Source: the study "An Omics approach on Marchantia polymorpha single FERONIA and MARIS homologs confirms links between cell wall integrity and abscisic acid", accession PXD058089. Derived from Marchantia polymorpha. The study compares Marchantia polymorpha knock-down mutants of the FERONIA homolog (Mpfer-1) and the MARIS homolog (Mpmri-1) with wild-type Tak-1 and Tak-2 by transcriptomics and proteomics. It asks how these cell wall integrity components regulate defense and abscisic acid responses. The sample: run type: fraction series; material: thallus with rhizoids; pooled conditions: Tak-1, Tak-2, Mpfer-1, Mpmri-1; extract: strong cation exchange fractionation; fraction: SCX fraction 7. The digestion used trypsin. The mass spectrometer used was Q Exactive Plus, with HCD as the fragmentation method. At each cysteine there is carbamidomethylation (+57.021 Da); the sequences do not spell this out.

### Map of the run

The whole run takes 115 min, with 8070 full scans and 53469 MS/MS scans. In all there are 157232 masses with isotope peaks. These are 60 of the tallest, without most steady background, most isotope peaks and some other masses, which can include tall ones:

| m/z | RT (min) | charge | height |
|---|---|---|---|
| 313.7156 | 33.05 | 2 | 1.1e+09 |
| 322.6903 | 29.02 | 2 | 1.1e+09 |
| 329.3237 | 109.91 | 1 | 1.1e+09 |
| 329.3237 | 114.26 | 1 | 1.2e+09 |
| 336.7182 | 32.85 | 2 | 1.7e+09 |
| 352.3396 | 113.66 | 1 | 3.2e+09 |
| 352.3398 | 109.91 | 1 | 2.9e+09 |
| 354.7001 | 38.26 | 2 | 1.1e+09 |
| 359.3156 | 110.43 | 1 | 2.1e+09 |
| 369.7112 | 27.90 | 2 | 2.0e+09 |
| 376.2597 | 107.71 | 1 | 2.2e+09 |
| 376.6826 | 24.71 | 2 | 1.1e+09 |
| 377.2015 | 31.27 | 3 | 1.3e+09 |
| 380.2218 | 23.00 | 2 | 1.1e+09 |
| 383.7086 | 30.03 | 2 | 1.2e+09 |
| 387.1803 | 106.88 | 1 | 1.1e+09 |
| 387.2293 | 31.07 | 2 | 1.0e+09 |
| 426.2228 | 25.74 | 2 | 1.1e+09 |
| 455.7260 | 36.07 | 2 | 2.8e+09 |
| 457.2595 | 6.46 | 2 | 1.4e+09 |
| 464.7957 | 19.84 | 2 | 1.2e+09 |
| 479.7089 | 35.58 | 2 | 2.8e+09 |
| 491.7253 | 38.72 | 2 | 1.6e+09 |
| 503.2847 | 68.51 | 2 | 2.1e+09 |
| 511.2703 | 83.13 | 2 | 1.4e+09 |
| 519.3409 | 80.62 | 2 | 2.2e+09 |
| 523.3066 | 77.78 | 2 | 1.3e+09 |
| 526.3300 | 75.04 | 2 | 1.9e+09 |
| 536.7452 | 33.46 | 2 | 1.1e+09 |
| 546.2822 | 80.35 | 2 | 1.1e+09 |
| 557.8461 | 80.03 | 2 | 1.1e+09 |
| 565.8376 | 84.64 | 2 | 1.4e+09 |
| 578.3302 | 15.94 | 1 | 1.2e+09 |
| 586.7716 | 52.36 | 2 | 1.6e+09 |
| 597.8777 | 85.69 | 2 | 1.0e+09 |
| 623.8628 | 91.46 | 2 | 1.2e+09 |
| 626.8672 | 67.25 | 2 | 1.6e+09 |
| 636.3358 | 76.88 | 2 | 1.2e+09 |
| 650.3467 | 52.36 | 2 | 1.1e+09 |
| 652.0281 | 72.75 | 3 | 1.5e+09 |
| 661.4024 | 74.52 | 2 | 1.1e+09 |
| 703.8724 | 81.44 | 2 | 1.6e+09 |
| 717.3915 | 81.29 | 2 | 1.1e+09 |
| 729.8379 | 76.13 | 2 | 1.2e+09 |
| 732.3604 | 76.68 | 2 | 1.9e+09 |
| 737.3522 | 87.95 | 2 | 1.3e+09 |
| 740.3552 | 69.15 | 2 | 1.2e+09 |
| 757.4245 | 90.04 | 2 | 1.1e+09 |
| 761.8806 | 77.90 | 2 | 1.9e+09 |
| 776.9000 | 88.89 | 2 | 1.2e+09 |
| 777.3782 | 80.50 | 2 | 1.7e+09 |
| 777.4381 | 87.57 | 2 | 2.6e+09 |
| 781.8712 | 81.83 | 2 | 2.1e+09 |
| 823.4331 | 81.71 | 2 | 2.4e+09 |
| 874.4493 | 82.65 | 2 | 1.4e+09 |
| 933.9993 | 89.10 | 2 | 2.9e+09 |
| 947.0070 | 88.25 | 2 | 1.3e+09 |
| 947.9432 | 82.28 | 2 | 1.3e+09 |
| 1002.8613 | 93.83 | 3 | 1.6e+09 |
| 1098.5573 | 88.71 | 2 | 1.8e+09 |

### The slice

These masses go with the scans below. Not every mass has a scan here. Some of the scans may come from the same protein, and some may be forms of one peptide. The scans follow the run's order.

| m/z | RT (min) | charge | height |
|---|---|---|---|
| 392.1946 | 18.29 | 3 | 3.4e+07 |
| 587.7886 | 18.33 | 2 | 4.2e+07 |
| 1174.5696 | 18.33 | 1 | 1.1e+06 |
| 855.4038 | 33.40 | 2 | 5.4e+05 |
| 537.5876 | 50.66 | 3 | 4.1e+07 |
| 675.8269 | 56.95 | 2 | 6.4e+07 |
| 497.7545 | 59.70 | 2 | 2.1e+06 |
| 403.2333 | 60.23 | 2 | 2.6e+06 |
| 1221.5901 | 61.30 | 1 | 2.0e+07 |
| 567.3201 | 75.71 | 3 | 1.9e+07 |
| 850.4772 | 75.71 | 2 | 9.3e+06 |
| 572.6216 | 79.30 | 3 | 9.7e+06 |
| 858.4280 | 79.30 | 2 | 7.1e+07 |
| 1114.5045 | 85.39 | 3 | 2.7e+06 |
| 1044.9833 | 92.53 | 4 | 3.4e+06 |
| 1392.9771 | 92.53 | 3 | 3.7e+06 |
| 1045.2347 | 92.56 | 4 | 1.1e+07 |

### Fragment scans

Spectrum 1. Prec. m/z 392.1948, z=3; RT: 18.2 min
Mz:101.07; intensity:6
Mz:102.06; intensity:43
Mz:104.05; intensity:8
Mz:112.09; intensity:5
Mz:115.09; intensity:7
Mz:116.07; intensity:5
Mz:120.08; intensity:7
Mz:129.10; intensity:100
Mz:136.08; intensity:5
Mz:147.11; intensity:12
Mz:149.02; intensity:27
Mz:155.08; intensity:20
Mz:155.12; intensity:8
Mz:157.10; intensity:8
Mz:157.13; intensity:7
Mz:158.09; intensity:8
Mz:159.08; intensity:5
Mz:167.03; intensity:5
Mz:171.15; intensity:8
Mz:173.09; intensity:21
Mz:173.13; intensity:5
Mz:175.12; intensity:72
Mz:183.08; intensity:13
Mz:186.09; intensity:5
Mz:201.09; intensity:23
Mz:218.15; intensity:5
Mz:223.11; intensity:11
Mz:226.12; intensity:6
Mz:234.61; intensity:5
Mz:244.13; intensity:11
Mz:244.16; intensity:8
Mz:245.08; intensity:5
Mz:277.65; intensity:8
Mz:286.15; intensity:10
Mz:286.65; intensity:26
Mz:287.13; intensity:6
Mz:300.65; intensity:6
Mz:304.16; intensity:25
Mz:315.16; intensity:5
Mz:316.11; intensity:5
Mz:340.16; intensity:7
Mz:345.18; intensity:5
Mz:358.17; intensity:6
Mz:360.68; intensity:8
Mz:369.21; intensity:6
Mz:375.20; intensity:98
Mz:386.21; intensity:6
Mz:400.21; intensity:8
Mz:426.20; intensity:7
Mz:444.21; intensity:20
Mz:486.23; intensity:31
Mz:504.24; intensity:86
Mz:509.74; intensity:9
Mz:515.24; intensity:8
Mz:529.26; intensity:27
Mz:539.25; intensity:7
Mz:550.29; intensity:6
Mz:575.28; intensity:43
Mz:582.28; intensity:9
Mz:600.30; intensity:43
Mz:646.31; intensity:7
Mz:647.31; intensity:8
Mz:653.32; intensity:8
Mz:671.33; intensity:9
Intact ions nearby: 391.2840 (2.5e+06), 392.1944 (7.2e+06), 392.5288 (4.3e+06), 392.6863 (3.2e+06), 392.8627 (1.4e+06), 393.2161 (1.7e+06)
Peptide call: GVKDEAAEAER (prob. 99%)
Ion assignments: 102.06 [E immonium], 112.09 [R-NH3 immonium], 129.10 [a2], 157.10 [b2], 158.09 [y1-NH3], 173.09 [int(EA-CO)], 175.12 [y1], 183.08 [int(EA-H2O)], 201.09 [int(EA)], 244.13 [int(KD)], 245.08 [int(DE)], 286.15 [y2-H2O], 287.13 [y2-NH3], 300.65 [b6(2+)], 304.16 [y2], 316.11 [int(DEA)], 340.16 [y9(3+)], 358.17 [y3-NH3], 375.20 [y3], 400.21 [b4], 444.21 [int(KDEA)], 486.23 [y4-H2O], 504.24 [y4], 509.74 [y9(2+)], 529.26 [b5], 575.28 [y5], 582.28 [b6-H2O], 600.30 [b6], 646.31 [y6], 653.32 [b7-H2O], 671.33 [b7]

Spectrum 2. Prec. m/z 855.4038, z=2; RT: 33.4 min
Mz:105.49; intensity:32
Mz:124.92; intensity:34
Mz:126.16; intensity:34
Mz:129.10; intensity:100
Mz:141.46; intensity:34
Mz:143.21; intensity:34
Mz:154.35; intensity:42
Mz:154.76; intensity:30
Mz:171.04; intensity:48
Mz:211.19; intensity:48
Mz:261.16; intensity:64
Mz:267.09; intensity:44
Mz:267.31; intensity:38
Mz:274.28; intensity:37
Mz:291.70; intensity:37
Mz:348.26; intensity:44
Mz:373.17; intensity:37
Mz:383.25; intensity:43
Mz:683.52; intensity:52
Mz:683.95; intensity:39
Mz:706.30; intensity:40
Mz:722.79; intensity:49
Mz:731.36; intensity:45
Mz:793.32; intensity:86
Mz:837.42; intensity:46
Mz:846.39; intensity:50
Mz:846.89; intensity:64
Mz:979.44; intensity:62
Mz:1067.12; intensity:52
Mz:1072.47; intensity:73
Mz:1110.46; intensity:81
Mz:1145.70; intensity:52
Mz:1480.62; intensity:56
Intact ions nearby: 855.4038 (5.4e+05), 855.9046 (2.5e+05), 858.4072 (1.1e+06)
Peptide call: KTGAEIMSVSNSDENK (prob. 90%)
Ion assignments: 129.10 [y1-H2O], 261.16 [y2], 373.17 [y3-NH3], 706.30 [y6], 731.36 [b7], 793.32 [y7], 846.39 [parent-H2O(2+)], 846.89 [parent-NH3(2+)], 979.44 [y9], 1110.46 [y10]

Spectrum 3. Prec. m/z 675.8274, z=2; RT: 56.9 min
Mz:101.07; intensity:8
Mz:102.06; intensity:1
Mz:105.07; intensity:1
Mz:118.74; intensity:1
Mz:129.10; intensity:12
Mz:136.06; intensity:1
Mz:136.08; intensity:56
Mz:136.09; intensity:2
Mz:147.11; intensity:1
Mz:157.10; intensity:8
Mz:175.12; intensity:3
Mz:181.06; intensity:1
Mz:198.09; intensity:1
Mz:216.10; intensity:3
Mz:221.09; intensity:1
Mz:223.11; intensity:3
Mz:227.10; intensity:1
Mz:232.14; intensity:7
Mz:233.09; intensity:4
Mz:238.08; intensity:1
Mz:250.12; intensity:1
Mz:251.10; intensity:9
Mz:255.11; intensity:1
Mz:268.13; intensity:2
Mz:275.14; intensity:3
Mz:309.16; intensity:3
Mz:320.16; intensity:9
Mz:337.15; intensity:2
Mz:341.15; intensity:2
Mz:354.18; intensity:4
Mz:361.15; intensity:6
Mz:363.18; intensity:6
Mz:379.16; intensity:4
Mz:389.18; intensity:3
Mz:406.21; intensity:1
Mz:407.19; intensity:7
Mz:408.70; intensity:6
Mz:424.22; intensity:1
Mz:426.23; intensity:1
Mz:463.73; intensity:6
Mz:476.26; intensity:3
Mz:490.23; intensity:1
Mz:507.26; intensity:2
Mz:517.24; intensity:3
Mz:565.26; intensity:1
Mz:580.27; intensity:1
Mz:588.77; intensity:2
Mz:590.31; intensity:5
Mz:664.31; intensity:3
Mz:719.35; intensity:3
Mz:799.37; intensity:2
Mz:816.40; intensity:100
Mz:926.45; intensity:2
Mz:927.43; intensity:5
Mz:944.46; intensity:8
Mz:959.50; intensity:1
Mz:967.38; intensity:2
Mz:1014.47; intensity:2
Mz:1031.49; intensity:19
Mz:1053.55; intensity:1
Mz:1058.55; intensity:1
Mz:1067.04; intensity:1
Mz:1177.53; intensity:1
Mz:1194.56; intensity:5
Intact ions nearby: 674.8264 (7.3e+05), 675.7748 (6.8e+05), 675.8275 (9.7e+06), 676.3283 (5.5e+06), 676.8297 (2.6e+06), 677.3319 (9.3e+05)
Peptide call: GVYSQPENIMGR (prob. 99%)
Ion assignments: 101.07 [Q immonium], 102.06 [E immonium], 129.10 [a2], 136.08 [Y immonium], 157.10 [b2], 175.12 [y1], 198.09 [int(SQ-H2O)], 216.10 [int(SQ)], 223.11 [int(YS-CO)], 227.10 [int(PE)], 232.14 [y2], 233.09 [int(YS-H2O)], 251.10 [int(YS)], 320.16 [b3], 341.15 [int(PEN)], 361.15 [int(YSQ-H2O)], 363.18 [y3], 379.16 [int(YSQ)], 389.18 [b4-H2O], 407.19 [b4], 408.70 [y7(2+)], 463.73 [y8-H2O(2+)], 476.26 [y4], 517.24 [b5-H2O], 588.77 [y10-H2O(2+)], 590.31 [y5], 719.35 [y6], 799.37 [y7-NH3], 816.40 [y7], 926.45 [y8-H2O], 927.43 [y8-NH3], 944.46 [y8], 1014.47 [y9-NH3], 1031.49 [y9], 1177.53 [y10-NH3], 1194.56 [y10]

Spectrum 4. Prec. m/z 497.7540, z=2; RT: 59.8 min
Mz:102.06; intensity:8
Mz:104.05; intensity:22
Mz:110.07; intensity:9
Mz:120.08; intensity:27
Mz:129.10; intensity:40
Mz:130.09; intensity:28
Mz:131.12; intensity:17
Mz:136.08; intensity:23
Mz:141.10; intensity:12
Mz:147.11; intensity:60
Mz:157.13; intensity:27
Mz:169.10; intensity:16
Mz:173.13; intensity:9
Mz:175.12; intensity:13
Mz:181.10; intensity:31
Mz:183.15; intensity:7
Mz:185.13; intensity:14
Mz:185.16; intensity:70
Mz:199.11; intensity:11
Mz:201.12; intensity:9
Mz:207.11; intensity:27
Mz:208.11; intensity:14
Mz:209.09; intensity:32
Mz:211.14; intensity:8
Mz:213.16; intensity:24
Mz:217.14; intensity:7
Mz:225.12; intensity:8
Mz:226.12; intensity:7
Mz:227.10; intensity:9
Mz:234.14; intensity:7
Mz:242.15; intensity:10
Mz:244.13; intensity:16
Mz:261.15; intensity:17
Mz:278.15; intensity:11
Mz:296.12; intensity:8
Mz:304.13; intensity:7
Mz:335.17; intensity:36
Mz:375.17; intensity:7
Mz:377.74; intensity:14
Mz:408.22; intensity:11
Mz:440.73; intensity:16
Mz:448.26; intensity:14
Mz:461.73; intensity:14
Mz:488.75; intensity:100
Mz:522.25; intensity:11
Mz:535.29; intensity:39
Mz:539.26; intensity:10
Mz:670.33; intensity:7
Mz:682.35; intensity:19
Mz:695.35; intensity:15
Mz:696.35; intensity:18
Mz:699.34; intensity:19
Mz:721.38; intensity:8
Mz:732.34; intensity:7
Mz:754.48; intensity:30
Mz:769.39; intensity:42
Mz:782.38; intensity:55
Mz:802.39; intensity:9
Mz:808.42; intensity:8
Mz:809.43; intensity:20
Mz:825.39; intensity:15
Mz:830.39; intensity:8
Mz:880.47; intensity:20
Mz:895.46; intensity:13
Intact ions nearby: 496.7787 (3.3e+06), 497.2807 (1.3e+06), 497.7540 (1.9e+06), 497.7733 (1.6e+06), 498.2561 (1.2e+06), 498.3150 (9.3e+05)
Peptide call: QPSFSIGMK (prob. 99%)
Ion assignments: 104.05 [M immonium], 120.08 [F immonium], 129.10 [y1-H2O], 130.09 [y1-NH3], 147.11 [y1], 208.11 [b2-H2O], 209.09 [b2-NH3], 226.12 [b2], 278.15 [y2], 296.12 [b3-NH3], 335.17 [y3], 448.26 [y4], 488.75 [parent-H2O(2+)], 535.29 [y5], 682.35 [y6], 699.34 [b7-H2O], 769.39 [y7], 830.39 [b8-H2O]

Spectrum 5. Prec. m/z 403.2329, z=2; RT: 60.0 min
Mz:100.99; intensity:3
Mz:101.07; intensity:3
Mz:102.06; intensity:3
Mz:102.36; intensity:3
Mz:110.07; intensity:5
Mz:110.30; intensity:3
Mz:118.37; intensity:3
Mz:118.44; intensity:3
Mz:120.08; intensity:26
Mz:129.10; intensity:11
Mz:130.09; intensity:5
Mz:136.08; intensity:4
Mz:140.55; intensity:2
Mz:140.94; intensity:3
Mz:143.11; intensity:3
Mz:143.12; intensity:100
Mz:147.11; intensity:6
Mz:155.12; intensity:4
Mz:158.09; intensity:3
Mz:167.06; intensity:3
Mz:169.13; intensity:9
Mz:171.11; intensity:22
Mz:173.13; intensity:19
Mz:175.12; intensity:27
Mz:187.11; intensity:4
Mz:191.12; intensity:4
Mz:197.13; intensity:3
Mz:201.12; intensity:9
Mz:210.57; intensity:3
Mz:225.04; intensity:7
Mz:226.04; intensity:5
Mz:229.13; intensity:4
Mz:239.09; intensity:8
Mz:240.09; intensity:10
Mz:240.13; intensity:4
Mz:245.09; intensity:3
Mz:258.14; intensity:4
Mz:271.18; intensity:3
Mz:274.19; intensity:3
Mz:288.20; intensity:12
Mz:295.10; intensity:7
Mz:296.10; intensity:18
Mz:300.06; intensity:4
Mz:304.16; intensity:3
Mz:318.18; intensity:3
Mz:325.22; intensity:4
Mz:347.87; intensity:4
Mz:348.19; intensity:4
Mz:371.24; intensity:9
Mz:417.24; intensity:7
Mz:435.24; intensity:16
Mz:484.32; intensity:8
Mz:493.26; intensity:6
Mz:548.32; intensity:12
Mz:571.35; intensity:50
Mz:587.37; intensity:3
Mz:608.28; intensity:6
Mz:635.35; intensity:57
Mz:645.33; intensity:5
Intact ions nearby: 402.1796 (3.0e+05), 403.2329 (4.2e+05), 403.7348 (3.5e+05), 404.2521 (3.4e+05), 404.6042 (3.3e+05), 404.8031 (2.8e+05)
Peptide call: GLSLM(ox)LR (prob. 99%)
Ion assignments: 143.12 [a2], 158.09 [y1-NH3], 171.11 [b2], 173.13 [int(LS-CO)], 175.12 [y1], 201.12 [int(LS)], 240.13 [b3-H2O], 258.14 [b3], 271.18 [y2-NH3], 288.20 [y2], 318.18 [y5(2+)], 371.24 [y3-CH4SO], 435.24 [y3], 484.32 [y4-CH4SO], 548.32 [y4], 571.35 [y5-CH4SO], 635.35 [y5]

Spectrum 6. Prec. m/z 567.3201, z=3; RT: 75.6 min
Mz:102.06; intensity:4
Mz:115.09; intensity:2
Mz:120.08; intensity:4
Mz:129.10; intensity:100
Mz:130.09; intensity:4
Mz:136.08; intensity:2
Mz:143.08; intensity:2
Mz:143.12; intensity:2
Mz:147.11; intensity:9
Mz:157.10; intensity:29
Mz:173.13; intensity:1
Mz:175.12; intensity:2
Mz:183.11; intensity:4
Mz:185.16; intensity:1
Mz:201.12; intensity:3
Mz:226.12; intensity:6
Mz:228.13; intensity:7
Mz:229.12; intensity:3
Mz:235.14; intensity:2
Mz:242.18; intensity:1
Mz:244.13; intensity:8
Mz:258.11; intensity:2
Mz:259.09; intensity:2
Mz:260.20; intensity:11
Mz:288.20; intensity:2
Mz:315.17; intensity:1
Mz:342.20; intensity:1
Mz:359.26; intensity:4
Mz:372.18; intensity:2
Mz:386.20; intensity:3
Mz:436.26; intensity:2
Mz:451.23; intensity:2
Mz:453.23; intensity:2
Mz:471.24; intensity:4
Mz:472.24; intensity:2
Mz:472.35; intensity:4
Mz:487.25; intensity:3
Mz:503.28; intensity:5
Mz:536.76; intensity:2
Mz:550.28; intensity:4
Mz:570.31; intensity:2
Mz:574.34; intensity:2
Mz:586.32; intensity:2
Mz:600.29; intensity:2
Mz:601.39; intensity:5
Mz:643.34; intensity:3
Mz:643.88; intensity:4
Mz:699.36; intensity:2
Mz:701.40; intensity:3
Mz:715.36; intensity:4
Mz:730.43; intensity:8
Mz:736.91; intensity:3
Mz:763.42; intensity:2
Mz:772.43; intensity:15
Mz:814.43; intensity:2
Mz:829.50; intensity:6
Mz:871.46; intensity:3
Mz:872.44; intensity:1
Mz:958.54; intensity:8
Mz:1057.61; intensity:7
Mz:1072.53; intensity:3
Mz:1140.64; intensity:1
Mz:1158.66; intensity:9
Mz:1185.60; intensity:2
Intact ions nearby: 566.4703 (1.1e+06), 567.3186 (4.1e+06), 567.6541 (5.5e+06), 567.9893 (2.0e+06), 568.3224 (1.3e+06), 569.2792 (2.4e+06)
Peptide call: GVAADKTVEVEELVIK (prob. 99%)
Ion assignments: 102.06 [E immonium], 115.09 [int(AA-CO)], 129.10 [a2], 130.09 [y1-NH3], 143.08 [int(AA)], 147.11 [y1], 157.10 [b2], 173.13 [int(TV-CO)], 183.11 [int(TV-H2O)], 201.12 [int(TV)], 228.13 [b3], 229.12 [int(VE)], 242.18 [y2-H2O], 244.13 [int(DK)], 258.11 [int(AAD)], 259.09 [int(EE)], 260.20 [y2], 315.17 [int(ADK)], 342.20 [int(ELV)], 359.26 [y3], 372.18 [int(EEL)], 386.20 [int(AADK)], 471.24 [int(VEEL)], 472.35 [y4], 550.28 [b11(2+)], 601.39 [y5], 643.34 [b7], 643.88 [y11(2+)], 701.40 [y12(2+)], 730.43 [y6], 736.91 [y13(2+)], 763.42 [y14-H2O(2+)], 772.43 [y14(2+)], 829.50 [y7], 871.46 [b9], 958.54 [y8], 1057.61 [y9], 1140.64 [y10-H2O], 1158.66 [y10]

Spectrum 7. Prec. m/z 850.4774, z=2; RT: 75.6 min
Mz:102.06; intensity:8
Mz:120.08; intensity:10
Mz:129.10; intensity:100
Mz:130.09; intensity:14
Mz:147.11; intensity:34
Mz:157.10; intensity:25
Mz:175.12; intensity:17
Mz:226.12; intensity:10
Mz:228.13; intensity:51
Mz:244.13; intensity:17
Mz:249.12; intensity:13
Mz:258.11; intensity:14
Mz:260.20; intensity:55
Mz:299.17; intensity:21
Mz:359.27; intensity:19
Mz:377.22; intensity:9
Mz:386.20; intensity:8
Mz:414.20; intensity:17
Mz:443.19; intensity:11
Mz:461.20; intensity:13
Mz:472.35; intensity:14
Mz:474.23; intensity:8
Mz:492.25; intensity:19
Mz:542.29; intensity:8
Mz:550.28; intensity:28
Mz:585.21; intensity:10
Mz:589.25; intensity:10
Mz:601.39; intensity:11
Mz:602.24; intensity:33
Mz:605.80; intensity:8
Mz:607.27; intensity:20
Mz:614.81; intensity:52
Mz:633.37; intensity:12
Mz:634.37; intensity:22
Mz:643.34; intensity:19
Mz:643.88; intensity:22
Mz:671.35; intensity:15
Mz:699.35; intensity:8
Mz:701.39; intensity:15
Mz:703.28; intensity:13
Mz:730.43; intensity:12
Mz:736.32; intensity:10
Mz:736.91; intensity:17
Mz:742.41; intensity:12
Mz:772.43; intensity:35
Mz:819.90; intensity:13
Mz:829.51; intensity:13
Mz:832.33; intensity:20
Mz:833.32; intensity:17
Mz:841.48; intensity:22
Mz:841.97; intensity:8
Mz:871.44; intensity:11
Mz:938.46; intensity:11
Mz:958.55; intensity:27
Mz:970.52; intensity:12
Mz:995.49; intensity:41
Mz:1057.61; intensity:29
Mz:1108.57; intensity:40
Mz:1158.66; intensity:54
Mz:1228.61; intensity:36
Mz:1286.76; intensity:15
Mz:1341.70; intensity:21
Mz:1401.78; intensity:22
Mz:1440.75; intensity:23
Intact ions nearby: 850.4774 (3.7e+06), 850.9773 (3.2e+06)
The same neutral mass as scan 6, at another charge and at about the same time. Recurring here: scan 6's y7, y8, y9, y10, y11(2+), y12(2+), y13(2+) and y14(2+).
Peptide call: GVAADKTVEVEELVIK (prob. 99%)
Ion assignments: 102.06 [E immonium], 129.10 [a2], 130.09 [y1-NH3], 147.11 [y1], 157.10 [b2], 228.13 [b3], 244.13 [int(DK)], 258.11 [int(AAD)], 260.20 [y2], 299.17 [b4], 359.27 [y3], 386.20 [a5], 414.20 [b5], 472.35 [y4], 542.29 [b6], 550.28 [b11(2+)], 601.39 [y5], 605.80 [b12-H2O(2+)], 614.81 [b12(2+)], 643.34 [b7], 643.88 [y11(2+)], 671.35 [b13(2+)], 701.39 [y12(2+)], 730.43 [y6], 736.91 [y13(2+)], 742.41 [b8], 772.43 [y14(2+)], 829.51 [y7], 841.48 [parent-H2O(2+)], 841.97 [parent-NH3(2+)], 871.44 [b9], 958.55 [y8], 970.52 [b10], 1057.61 [y9], 1158.66 [y10], 1228.61 [b12], 1286.76 [y11], 1341.70 [b13], 1401.78 [y12], 1440.75 [b14]

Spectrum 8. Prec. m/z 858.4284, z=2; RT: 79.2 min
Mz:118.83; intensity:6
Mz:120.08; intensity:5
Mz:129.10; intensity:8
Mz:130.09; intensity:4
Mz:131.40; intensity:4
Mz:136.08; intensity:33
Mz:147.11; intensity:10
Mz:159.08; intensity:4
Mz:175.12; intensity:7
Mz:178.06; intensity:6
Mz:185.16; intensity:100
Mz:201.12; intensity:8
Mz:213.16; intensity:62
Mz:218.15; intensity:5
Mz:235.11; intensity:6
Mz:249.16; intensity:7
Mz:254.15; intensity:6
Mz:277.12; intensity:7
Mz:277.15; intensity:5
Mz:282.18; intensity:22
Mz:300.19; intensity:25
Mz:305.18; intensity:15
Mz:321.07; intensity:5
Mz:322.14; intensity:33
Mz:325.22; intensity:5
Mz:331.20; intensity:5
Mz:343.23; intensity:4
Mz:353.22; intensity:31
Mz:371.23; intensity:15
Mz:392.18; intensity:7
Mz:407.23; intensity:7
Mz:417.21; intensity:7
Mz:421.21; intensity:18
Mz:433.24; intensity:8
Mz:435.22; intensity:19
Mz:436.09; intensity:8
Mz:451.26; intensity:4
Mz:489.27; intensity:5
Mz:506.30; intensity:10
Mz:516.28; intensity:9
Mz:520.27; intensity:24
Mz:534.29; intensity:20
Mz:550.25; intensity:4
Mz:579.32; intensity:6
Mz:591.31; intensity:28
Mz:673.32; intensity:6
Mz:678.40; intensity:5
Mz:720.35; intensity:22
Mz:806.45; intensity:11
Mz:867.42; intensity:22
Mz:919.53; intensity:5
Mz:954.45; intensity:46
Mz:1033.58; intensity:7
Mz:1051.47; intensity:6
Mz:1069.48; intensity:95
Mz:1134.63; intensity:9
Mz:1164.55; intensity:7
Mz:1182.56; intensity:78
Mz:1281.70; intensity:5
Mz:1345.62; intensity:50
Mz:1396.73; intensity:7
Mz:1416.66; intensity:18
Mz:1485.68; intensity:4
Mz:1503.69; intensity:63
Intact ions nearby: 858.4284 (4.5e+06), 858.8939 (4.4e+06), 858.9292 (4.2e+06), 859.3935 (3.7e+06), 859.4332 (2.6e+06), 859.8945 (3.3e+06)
Peptide call: VISAYLDSFEASQSAK (prob. 99%)
Ion assignments: 120.08 [F immonium], 129.10 [y1-H2O], 130.09 [y1-NH3], 136.08 [Y immonium], 147.11 [y1], 159.08 [int(SA)], 185.16 [a2], 201.12 [y2-NH3], 213.16 [b2], 218.15 [y2], 235.11 [int(AY)], 249.16 [int(YL-CO)], 277.12 [int(FE)], 277.15 [int(YL)], 282.18 [b3-H2O], 300.19 [b3], 305.18 [y3], 322.14 [int(SAY)], 343.23 [a4], 353.22 [b4-H2O], 371.23 [b4], 392.18 [int(YLD)], 433.24 [y4], 435.22 [int(ISAY)], 506.30 [a5], 516.28 [b5-H2O], 520.27 [y5], 534.29 [b5], 591.31 [y6], 673.32 [y12(2+)], 720.35 [y7], 867.42 [y8], 954.45 [y9], 1051.47 [y10-H2O], 1069.48 [y10], 1164.55 [y11-H2O], 1182.56 [y11], 1345.62 [y12], 1416.66 [y13], 1485.68 [y14-H2O], 1503.69 [y14]

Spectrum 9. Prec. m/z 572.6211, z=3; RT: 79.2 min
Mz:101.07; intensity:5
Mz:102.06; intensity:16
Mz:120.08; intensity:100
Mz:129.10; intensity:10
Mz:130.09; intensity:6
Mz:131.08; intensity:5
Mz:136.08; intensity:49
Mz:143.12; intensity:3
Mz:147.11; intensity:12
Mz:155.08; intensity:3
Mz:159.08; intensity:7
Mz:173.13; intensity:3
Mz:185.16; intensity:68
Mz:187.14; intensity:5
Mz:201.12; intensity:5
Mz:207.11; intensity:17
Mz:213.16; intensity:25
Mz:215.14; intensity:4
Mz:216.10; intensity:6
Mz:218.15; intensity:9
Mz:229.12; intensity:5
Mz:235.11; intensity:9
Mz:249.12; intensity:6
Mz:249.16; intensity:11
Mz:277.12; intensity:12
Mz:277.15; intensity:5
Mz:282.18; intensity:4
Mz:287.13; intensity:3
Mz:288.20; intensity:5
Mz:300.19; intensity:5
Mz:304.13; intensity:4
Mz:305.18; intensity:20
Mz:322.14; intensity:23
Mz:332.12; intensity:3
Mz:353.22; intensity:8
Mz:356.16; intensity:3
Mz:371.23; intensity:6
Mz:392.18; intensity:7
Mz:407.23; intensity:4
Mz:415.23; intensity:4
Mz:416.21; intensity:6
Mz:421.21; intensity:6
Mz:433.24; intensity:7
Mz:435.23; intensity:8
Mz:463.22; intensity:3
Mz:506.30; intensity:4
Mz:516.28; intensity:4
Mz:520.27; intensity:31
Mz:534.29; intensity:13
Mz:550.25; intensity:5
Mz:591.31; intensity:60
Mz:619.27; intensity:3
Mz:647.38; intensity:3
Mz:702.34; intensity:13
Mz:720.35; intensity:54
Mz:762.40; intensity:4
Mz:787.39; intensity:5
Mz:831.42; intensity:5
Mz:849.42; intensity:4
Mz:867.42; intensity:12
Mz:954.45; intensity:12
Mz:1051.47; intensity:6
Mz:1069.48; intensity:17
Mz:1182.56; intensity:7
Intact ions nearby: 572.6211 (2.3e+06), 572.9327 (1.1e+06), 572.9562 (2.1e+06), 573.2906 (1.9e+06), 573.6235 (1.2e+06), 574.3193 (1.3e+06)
The same neutral mass as scan 8, in a different charge state and at about the same time. The peaks in common include scan 8's y4, y5, y6, y7, y8, y9, y10 and y11.
Peptide call: VISAYLDSFEASQSAK (prob. 99%)
Ion assignments: 101.07 [Q immonium], 102.06 [E immonium], 120.08 [F immonium], 129.10 [y1-H2O], 130.09 [y1-NH3], 131.08 [int(SA-CO)], 136.08 [Y immonium], 147.11 [y1], 159.08 [int(SA)], 185.16 [a2], 201.12 [y2-NH3], 207.11 [int(AY-CO)], 213.16 [b2], 216.10 [int(SQ)], 218.15 [y2], 229.12 [int(LD)], 235.11 [int(AY)], 249.12 [int(FE-CO)], 249.16 [int(YL-CO)], 277.12 [int(FE)], 277.15 [int(YL)], 282.18 [b3-H2O], 287.13 [int(ASQ)], 300.19 [b3], 304.13 [int(SAY-H2O)], 305.18 [y3], 322.14 [int(SAY)], 353.22 [b4-H2O], 371.23 [b4], 392.18 [int(YLD)], 415.23 [y4-H2O], 416.21 [y4-NH3], 433.24 [y4], 435.23 [int(ISAY)], 463.22 [int(AYLD)], 506.30 [a5], 516.28 [b5-H2O], 520.27 [y5], 534.29 [b5], 591.31 [y6], 647.38 [b6], 702.34 [y7-H2O], 720.35 [y7], 762.40 [b7], 831.42 [b8-H2O], 867.42 [y8], 954.45 [y9], 1051.47 [y10-H2O], 1069.48 [y10], 1182.56 [y11]

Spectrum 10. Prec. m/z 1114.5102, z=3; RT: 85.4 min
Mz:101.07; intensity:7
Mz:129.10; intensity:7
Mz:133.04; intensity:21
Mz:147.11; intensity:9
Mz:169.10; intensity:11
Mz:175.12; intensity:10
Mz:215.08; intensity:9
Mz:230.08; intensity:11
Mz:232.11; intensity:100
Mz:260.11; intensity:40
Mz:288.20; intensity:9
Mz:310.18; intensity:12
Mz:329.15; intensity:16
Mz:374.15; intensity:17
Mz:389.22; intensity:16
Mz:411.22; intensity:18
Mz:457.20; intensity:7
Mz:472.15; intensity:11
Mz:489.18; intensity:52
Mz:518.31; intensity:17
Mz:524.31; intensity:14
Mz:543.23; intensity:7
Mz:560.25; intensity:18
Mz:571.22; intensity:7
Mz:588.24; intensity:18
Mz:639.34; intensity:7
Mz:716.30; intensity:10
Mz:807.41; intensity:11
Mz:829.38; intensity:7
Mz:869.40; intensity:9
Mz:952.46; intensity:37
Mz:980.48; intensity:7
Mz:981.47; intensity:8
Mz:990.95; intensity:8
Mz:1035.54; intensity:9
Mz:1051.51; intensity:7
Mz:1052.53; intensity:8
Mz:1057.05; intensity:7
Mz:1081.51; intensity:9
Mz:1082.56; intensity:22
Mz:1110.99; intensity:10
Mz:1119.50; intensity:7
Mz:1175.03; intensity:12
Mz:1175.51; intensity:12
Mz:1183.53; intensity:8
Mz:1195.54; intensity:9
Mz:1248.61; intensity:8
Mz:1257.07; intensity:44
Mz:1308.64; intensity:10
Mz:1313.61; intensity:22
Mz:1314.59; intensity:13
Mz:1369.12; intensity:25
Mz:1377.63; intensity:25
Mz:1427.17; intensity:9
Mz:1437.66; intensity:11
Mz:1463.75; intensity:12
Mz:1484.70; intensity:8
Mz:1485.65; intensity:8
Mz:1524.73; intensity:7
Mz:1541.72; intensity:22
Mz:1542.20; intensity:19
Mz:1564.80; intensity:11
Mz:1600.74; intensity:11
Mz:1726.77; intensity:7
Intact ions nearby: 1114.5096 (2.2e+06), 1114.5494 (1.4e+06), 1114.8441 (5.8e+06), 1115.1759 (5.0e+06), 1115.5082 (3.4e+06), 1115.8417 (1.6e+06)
Peptide call: CVNDVQIFQQEGWHYELNEPSEDITYK (prob. 99%)
Ion assignments: 101.07 [Q immonium], 129.10 [y1-H2O], 133.04 [a1], 147.11 [y1], 230.08 [int(ND)], 232.11 [a2], 260.11 [b2], 310.18 [y2], 329.15 [int(VND)], 374.15 [b3], 389.22 [int(QIF)], 411.22 [y3], 457.20 [int(NDVQ)], 472.15 [b4-NH3], 489.18 [b4], 524.31 [y4], 560.25 [a5], 571.22 [b5-NH3], 588.24 [b5], 639.34 [y5], 716.30 [b6], 829.38 [b7], 869.40 [y14(2+)], 952.46 [y8], 990.95 [y16(2+)], 1081.51 [y9], 1110.99 [y18-NH3(2+)], 1119.50 [y18(2+)], 1175.03 [y19-NH3(2+)], 1183.53 [y19(2+)], 1195.54 [y10], 1257.07 [y20(2+)], 1308.64 [y11], 1313.61 [y21(2+)], 1369.12 [y22-NH3(2+)], 1377.63 [y22(2+)], 1427.17 [y23(2+)], 1437.66 [y12], 1484.70 [y24(2+)], 1541.72 [y25(2+)], 1600.74 [y13]

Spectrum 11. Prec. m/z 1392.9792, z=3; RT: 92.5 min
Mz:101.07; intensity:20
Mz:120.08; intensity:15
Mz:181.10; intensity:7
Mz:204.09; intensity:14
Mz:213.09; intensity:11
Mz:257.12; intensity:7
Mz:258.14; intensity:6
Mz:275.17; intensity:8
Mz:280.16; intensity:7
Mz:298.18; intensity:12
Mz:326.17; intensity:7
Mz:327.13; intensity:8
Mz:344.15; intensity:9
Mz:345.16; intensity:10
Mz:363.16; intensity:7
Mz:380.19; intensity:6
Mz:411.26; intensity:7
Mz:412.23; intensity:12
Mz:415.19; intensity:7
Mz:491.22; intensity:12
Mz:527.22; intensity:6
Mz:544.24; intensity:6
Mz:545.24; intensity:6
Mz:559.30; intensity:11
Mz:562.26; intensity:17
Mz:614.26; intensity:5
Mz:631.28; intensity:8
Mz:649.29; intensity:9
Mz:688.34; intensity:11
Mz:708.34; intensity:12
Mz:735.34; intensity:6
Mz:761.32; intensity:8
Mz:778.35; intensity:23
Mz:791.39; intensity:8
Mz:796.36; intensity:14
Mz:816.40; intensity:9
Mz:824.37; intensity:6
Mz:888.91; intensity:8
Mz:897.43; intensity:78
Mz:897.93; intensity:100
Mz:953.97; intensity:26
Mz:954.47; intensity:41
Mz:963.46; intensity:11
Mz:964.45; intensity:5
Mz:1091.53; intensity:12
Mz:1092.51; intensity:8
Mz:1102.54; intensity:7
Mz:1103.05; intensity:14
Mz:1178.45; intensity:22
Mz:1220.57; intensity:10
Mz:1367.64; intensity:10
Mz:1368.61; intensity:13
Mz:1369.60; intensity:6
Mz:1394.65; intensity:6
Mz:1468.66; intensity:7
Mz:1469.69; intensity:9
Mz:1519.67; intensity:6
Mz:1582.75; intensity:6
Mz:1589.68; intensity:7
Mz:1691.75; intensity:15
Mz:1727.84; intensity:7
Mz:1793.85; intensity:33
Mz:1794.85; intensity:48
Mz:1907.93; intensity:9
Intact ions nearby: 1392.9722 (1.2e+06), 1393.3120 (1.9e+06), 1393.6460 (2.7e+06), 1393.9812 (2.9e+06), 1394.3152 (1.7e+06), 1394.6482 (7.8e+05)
Peptide call: FSQQASFPDNTYGVDSGGDPTVIPDLTFEQFQEFHQK (prob. 99%)
Ion assignments: 101.07 [Q immonium], 120.08 [F immonium], 213.09 [int(PD)], 257.12 [int(QQ)], 258.14 [y2-NH3], 275.17 [y2], 280.16 [int(PTV-H2O)], 298.18 [int(PTV)], 326.17 [int(IPD)], 327.13 [int(PDN)], 344.15 [int(SQQ)], 345.16 [b3-H2O], 363.16 [b3], 411.26 [int(PTVI)], 412.23 [y3], 415.19 [int(SQQA)], 491.22 [b4], 544.24 [b5-H2O], 545.24 [b5-NH3], 559.30 [y4], 562.26 [b5], 631.28 [b6-H2O], 649.29 [b6], 688.34 [y5], 778.35 [b7-H2O], 791.39 [y12(2+)], 796.36 [b7], 816.40 [y6], 888.91 [y14-NH3(2+)], 897.43 [y14(2+)], 897.93 [y14(2+) M+1], 953.97 [y15(2+)], 954.47 [y15(2+) M+1], 963.46 [y7], 1091.53 [y8], 1102.54 [y18(2+)], 1220.57 [y9], 1367.64 [y10], 1793.85 [y14], 1794.85 [y14 M+1]

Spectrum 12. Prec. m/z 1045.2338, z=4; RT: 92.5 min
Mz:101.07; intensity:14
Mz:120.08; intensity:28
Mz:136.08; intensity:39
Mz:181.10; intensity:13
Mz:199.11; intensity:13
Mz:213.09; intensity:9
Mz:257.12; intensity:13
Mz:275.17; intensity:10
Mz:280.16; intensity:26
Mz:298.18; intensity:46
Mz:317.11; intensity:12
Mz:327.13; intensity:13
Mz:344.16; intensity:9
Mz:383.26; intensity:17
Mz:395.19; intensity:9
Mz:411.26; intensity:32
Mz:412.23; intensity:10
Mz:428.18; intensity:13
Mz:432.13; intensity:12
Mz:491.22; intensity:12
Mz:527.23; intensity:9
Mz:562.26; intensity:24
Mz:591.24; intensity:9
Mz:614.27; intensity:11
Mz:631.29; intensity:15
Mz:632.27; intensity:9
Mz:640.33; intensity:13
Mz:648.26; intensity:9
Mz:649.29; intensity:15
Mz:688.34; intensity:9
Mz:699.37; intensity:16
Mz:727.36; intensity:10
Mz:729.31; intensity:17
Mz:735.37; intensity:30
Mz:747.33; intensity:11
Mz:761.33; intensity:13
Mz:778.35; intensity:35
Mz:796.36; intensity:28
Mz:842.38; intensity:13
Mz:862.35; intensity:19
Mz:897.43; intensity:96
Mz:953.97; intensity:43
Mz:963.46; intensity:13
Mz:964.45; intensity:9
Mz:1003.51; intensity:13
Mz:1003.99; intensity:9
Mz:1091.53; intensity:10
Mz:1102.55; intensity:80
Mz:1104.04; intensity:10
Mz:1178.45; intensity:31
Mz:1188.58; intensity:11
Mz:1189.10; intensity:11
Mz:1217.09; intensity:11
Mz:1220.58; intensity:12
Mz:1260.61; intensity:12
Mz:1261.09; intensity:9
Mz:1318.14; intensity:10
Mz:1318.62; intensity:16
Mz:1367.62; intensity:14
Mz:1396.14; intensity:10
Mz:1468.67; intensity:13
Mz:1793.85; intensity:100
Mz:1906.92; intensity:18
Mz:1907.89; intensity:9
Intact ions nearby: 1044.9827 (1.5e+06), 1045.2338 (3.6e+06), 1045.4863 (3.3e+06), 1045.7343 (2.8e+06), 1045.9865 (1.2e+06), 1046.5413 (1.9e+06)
Peptide call: FSQQASFPDNTYGVDSGGDPTVIPDLTFEQFQEFHQK at M+1 (prob. 95%)
Ion assignments: 101.07 [Q immonium], 120.08 [F immonium], 136.08 [Y immonium], 181.10 [int(PT-H2O)], 199.11 [int(PT)], 213.09 [int(PD)], 257.12 [int(QQ)], 275.17 [y2], 280.16 [int(PTV-H2O)], 298.18 [int(PTV)], 317.11 [int(DSGG)], 327.13 [int(PDN)], 344.16 [int(SQQ)], 411.26 [int(PTVI)], 412.23 [y3], 428.18 [int(PDNT)], 491.22 [b4], 562.26 [b5], 591.24 [int(PDNTY)], 631.29 [b6-H2O], 632.27 [b6-NH3], 648.26 [int(PDNTYG)], 649.29 [b6], 688.34 [y5], 735.37 [y18(3+)], 778.35 [b7-H2O], 796.36 [b7], 897.43 [y14(2+)], 953.97 [y15(2+)], 963.46 [y7], 1003.51 [y16(2+)], 1091.53 [y8], 1102.55 [y18(2+)], 1188.58 [y20(2+)], 1217.09 [y21(2+)], 1220.58 [y9], 1260.61 [y22(2+)], 1318.14 [y23(2+)], 1367.62 [y10], 1396.14 [y25(2+)], 1468.67 [y11], 1793.85 [y14], 1906.92 [y15], 1907.89 [y34(2+)]

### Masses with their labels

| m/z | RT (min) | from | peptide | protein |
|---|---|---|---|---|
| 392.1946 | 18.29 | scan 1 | GVKDEAAEAER | Peptidase M16C associated domain-containing protein (A0AAF6B9C8) |
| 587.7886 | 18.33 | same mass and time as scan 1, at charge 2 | GVKDEAAEAER | Peptidase M16C associated domain-containing protein (A0AAF6B9C8) |
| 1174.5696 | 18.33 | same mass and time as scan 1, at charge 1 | GVKDEAAEAER | Peptidase M16C associated domain-containing protein (A0AAF6B9C8) |
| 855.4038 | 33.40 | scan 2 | KTGAEIMSVSNSDENK | Peptidase M16C associated domain-containing protein (A0AAF6B9C8) |
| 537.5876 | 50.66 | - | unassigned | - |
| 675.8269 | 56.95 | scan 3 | GVYSQPENIMGR | Peptidase M16C associated domain-containing protein (A0AAF6B9C8) |
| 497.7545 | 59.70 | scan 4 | QPSFSIGMK | Peptidase M16C associated domain-containing protein (A0AAF6B9C8) |
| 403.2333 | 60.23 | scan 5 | GLSLM(ox)LR | Peptidase M16C associated domain-containing protein (A0AAF6B9C8) |
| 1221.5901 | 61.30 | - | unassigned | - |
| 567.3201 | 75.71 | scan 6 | GVAADKTVEVEELVIK | Peptidase M16C associated domain-containing protein (A0AAF6B9C8) |
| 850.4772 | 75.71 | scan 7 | GVAADKTVEVEELVIK | Peptidase M16C associated domain-containing protein (A0AAF6B9C8) |
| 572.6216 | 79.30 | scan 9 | VISAYLDSFEASQSAK | Peptidase M16C associated domain-containing protein (A0AAF6B9C8) |
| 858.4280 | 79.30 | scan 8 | VISAYLDSFEASQSAK | Peptidase M16C associated domain-containing protein (A0AAF6B9C8) |
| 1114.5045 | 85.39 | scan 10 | CVNDVQIFQQEGWHYELNEPSEDITYK | Peptidase M16C associated domain-containing protein (A0AAF6B9C8) |
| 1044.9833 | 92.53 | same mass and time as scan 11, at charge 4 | FSQQASFPDNTYGVDSGGDPTVIPDLTFEQFQEFHQK | Peptidase M16C associated domain-containing protein (A0AAF6B9C8) |
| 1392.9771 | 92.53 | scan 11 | FSQQASFPDNTYGVDSGGDPTVIPDLTFEQFQEFHQK | Peptidase M16C associated domain-containing protein (A0AAF6B9C8) |
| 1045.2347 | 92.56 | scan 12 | FSQQASFPDNTYGVDSGGDPTVIPDLTFEQFQEFHQK at M+1 | Peptidase M16C associated domain-containing protein (A0AAF6B9C8) |

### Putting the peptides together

- Scans 1, 2, 3, 4, 5, 6, 7, 8, 9, 10, 11 and 12: 9 peptides of Peptidase M16C associated domain-containing protein (Mp_4g12970, A0AAF6B9C8). These scans cover residues 136-151, 237-263, 272-320, 343-358, 450-474, 511-517 and 580-590 of its 1087 residues.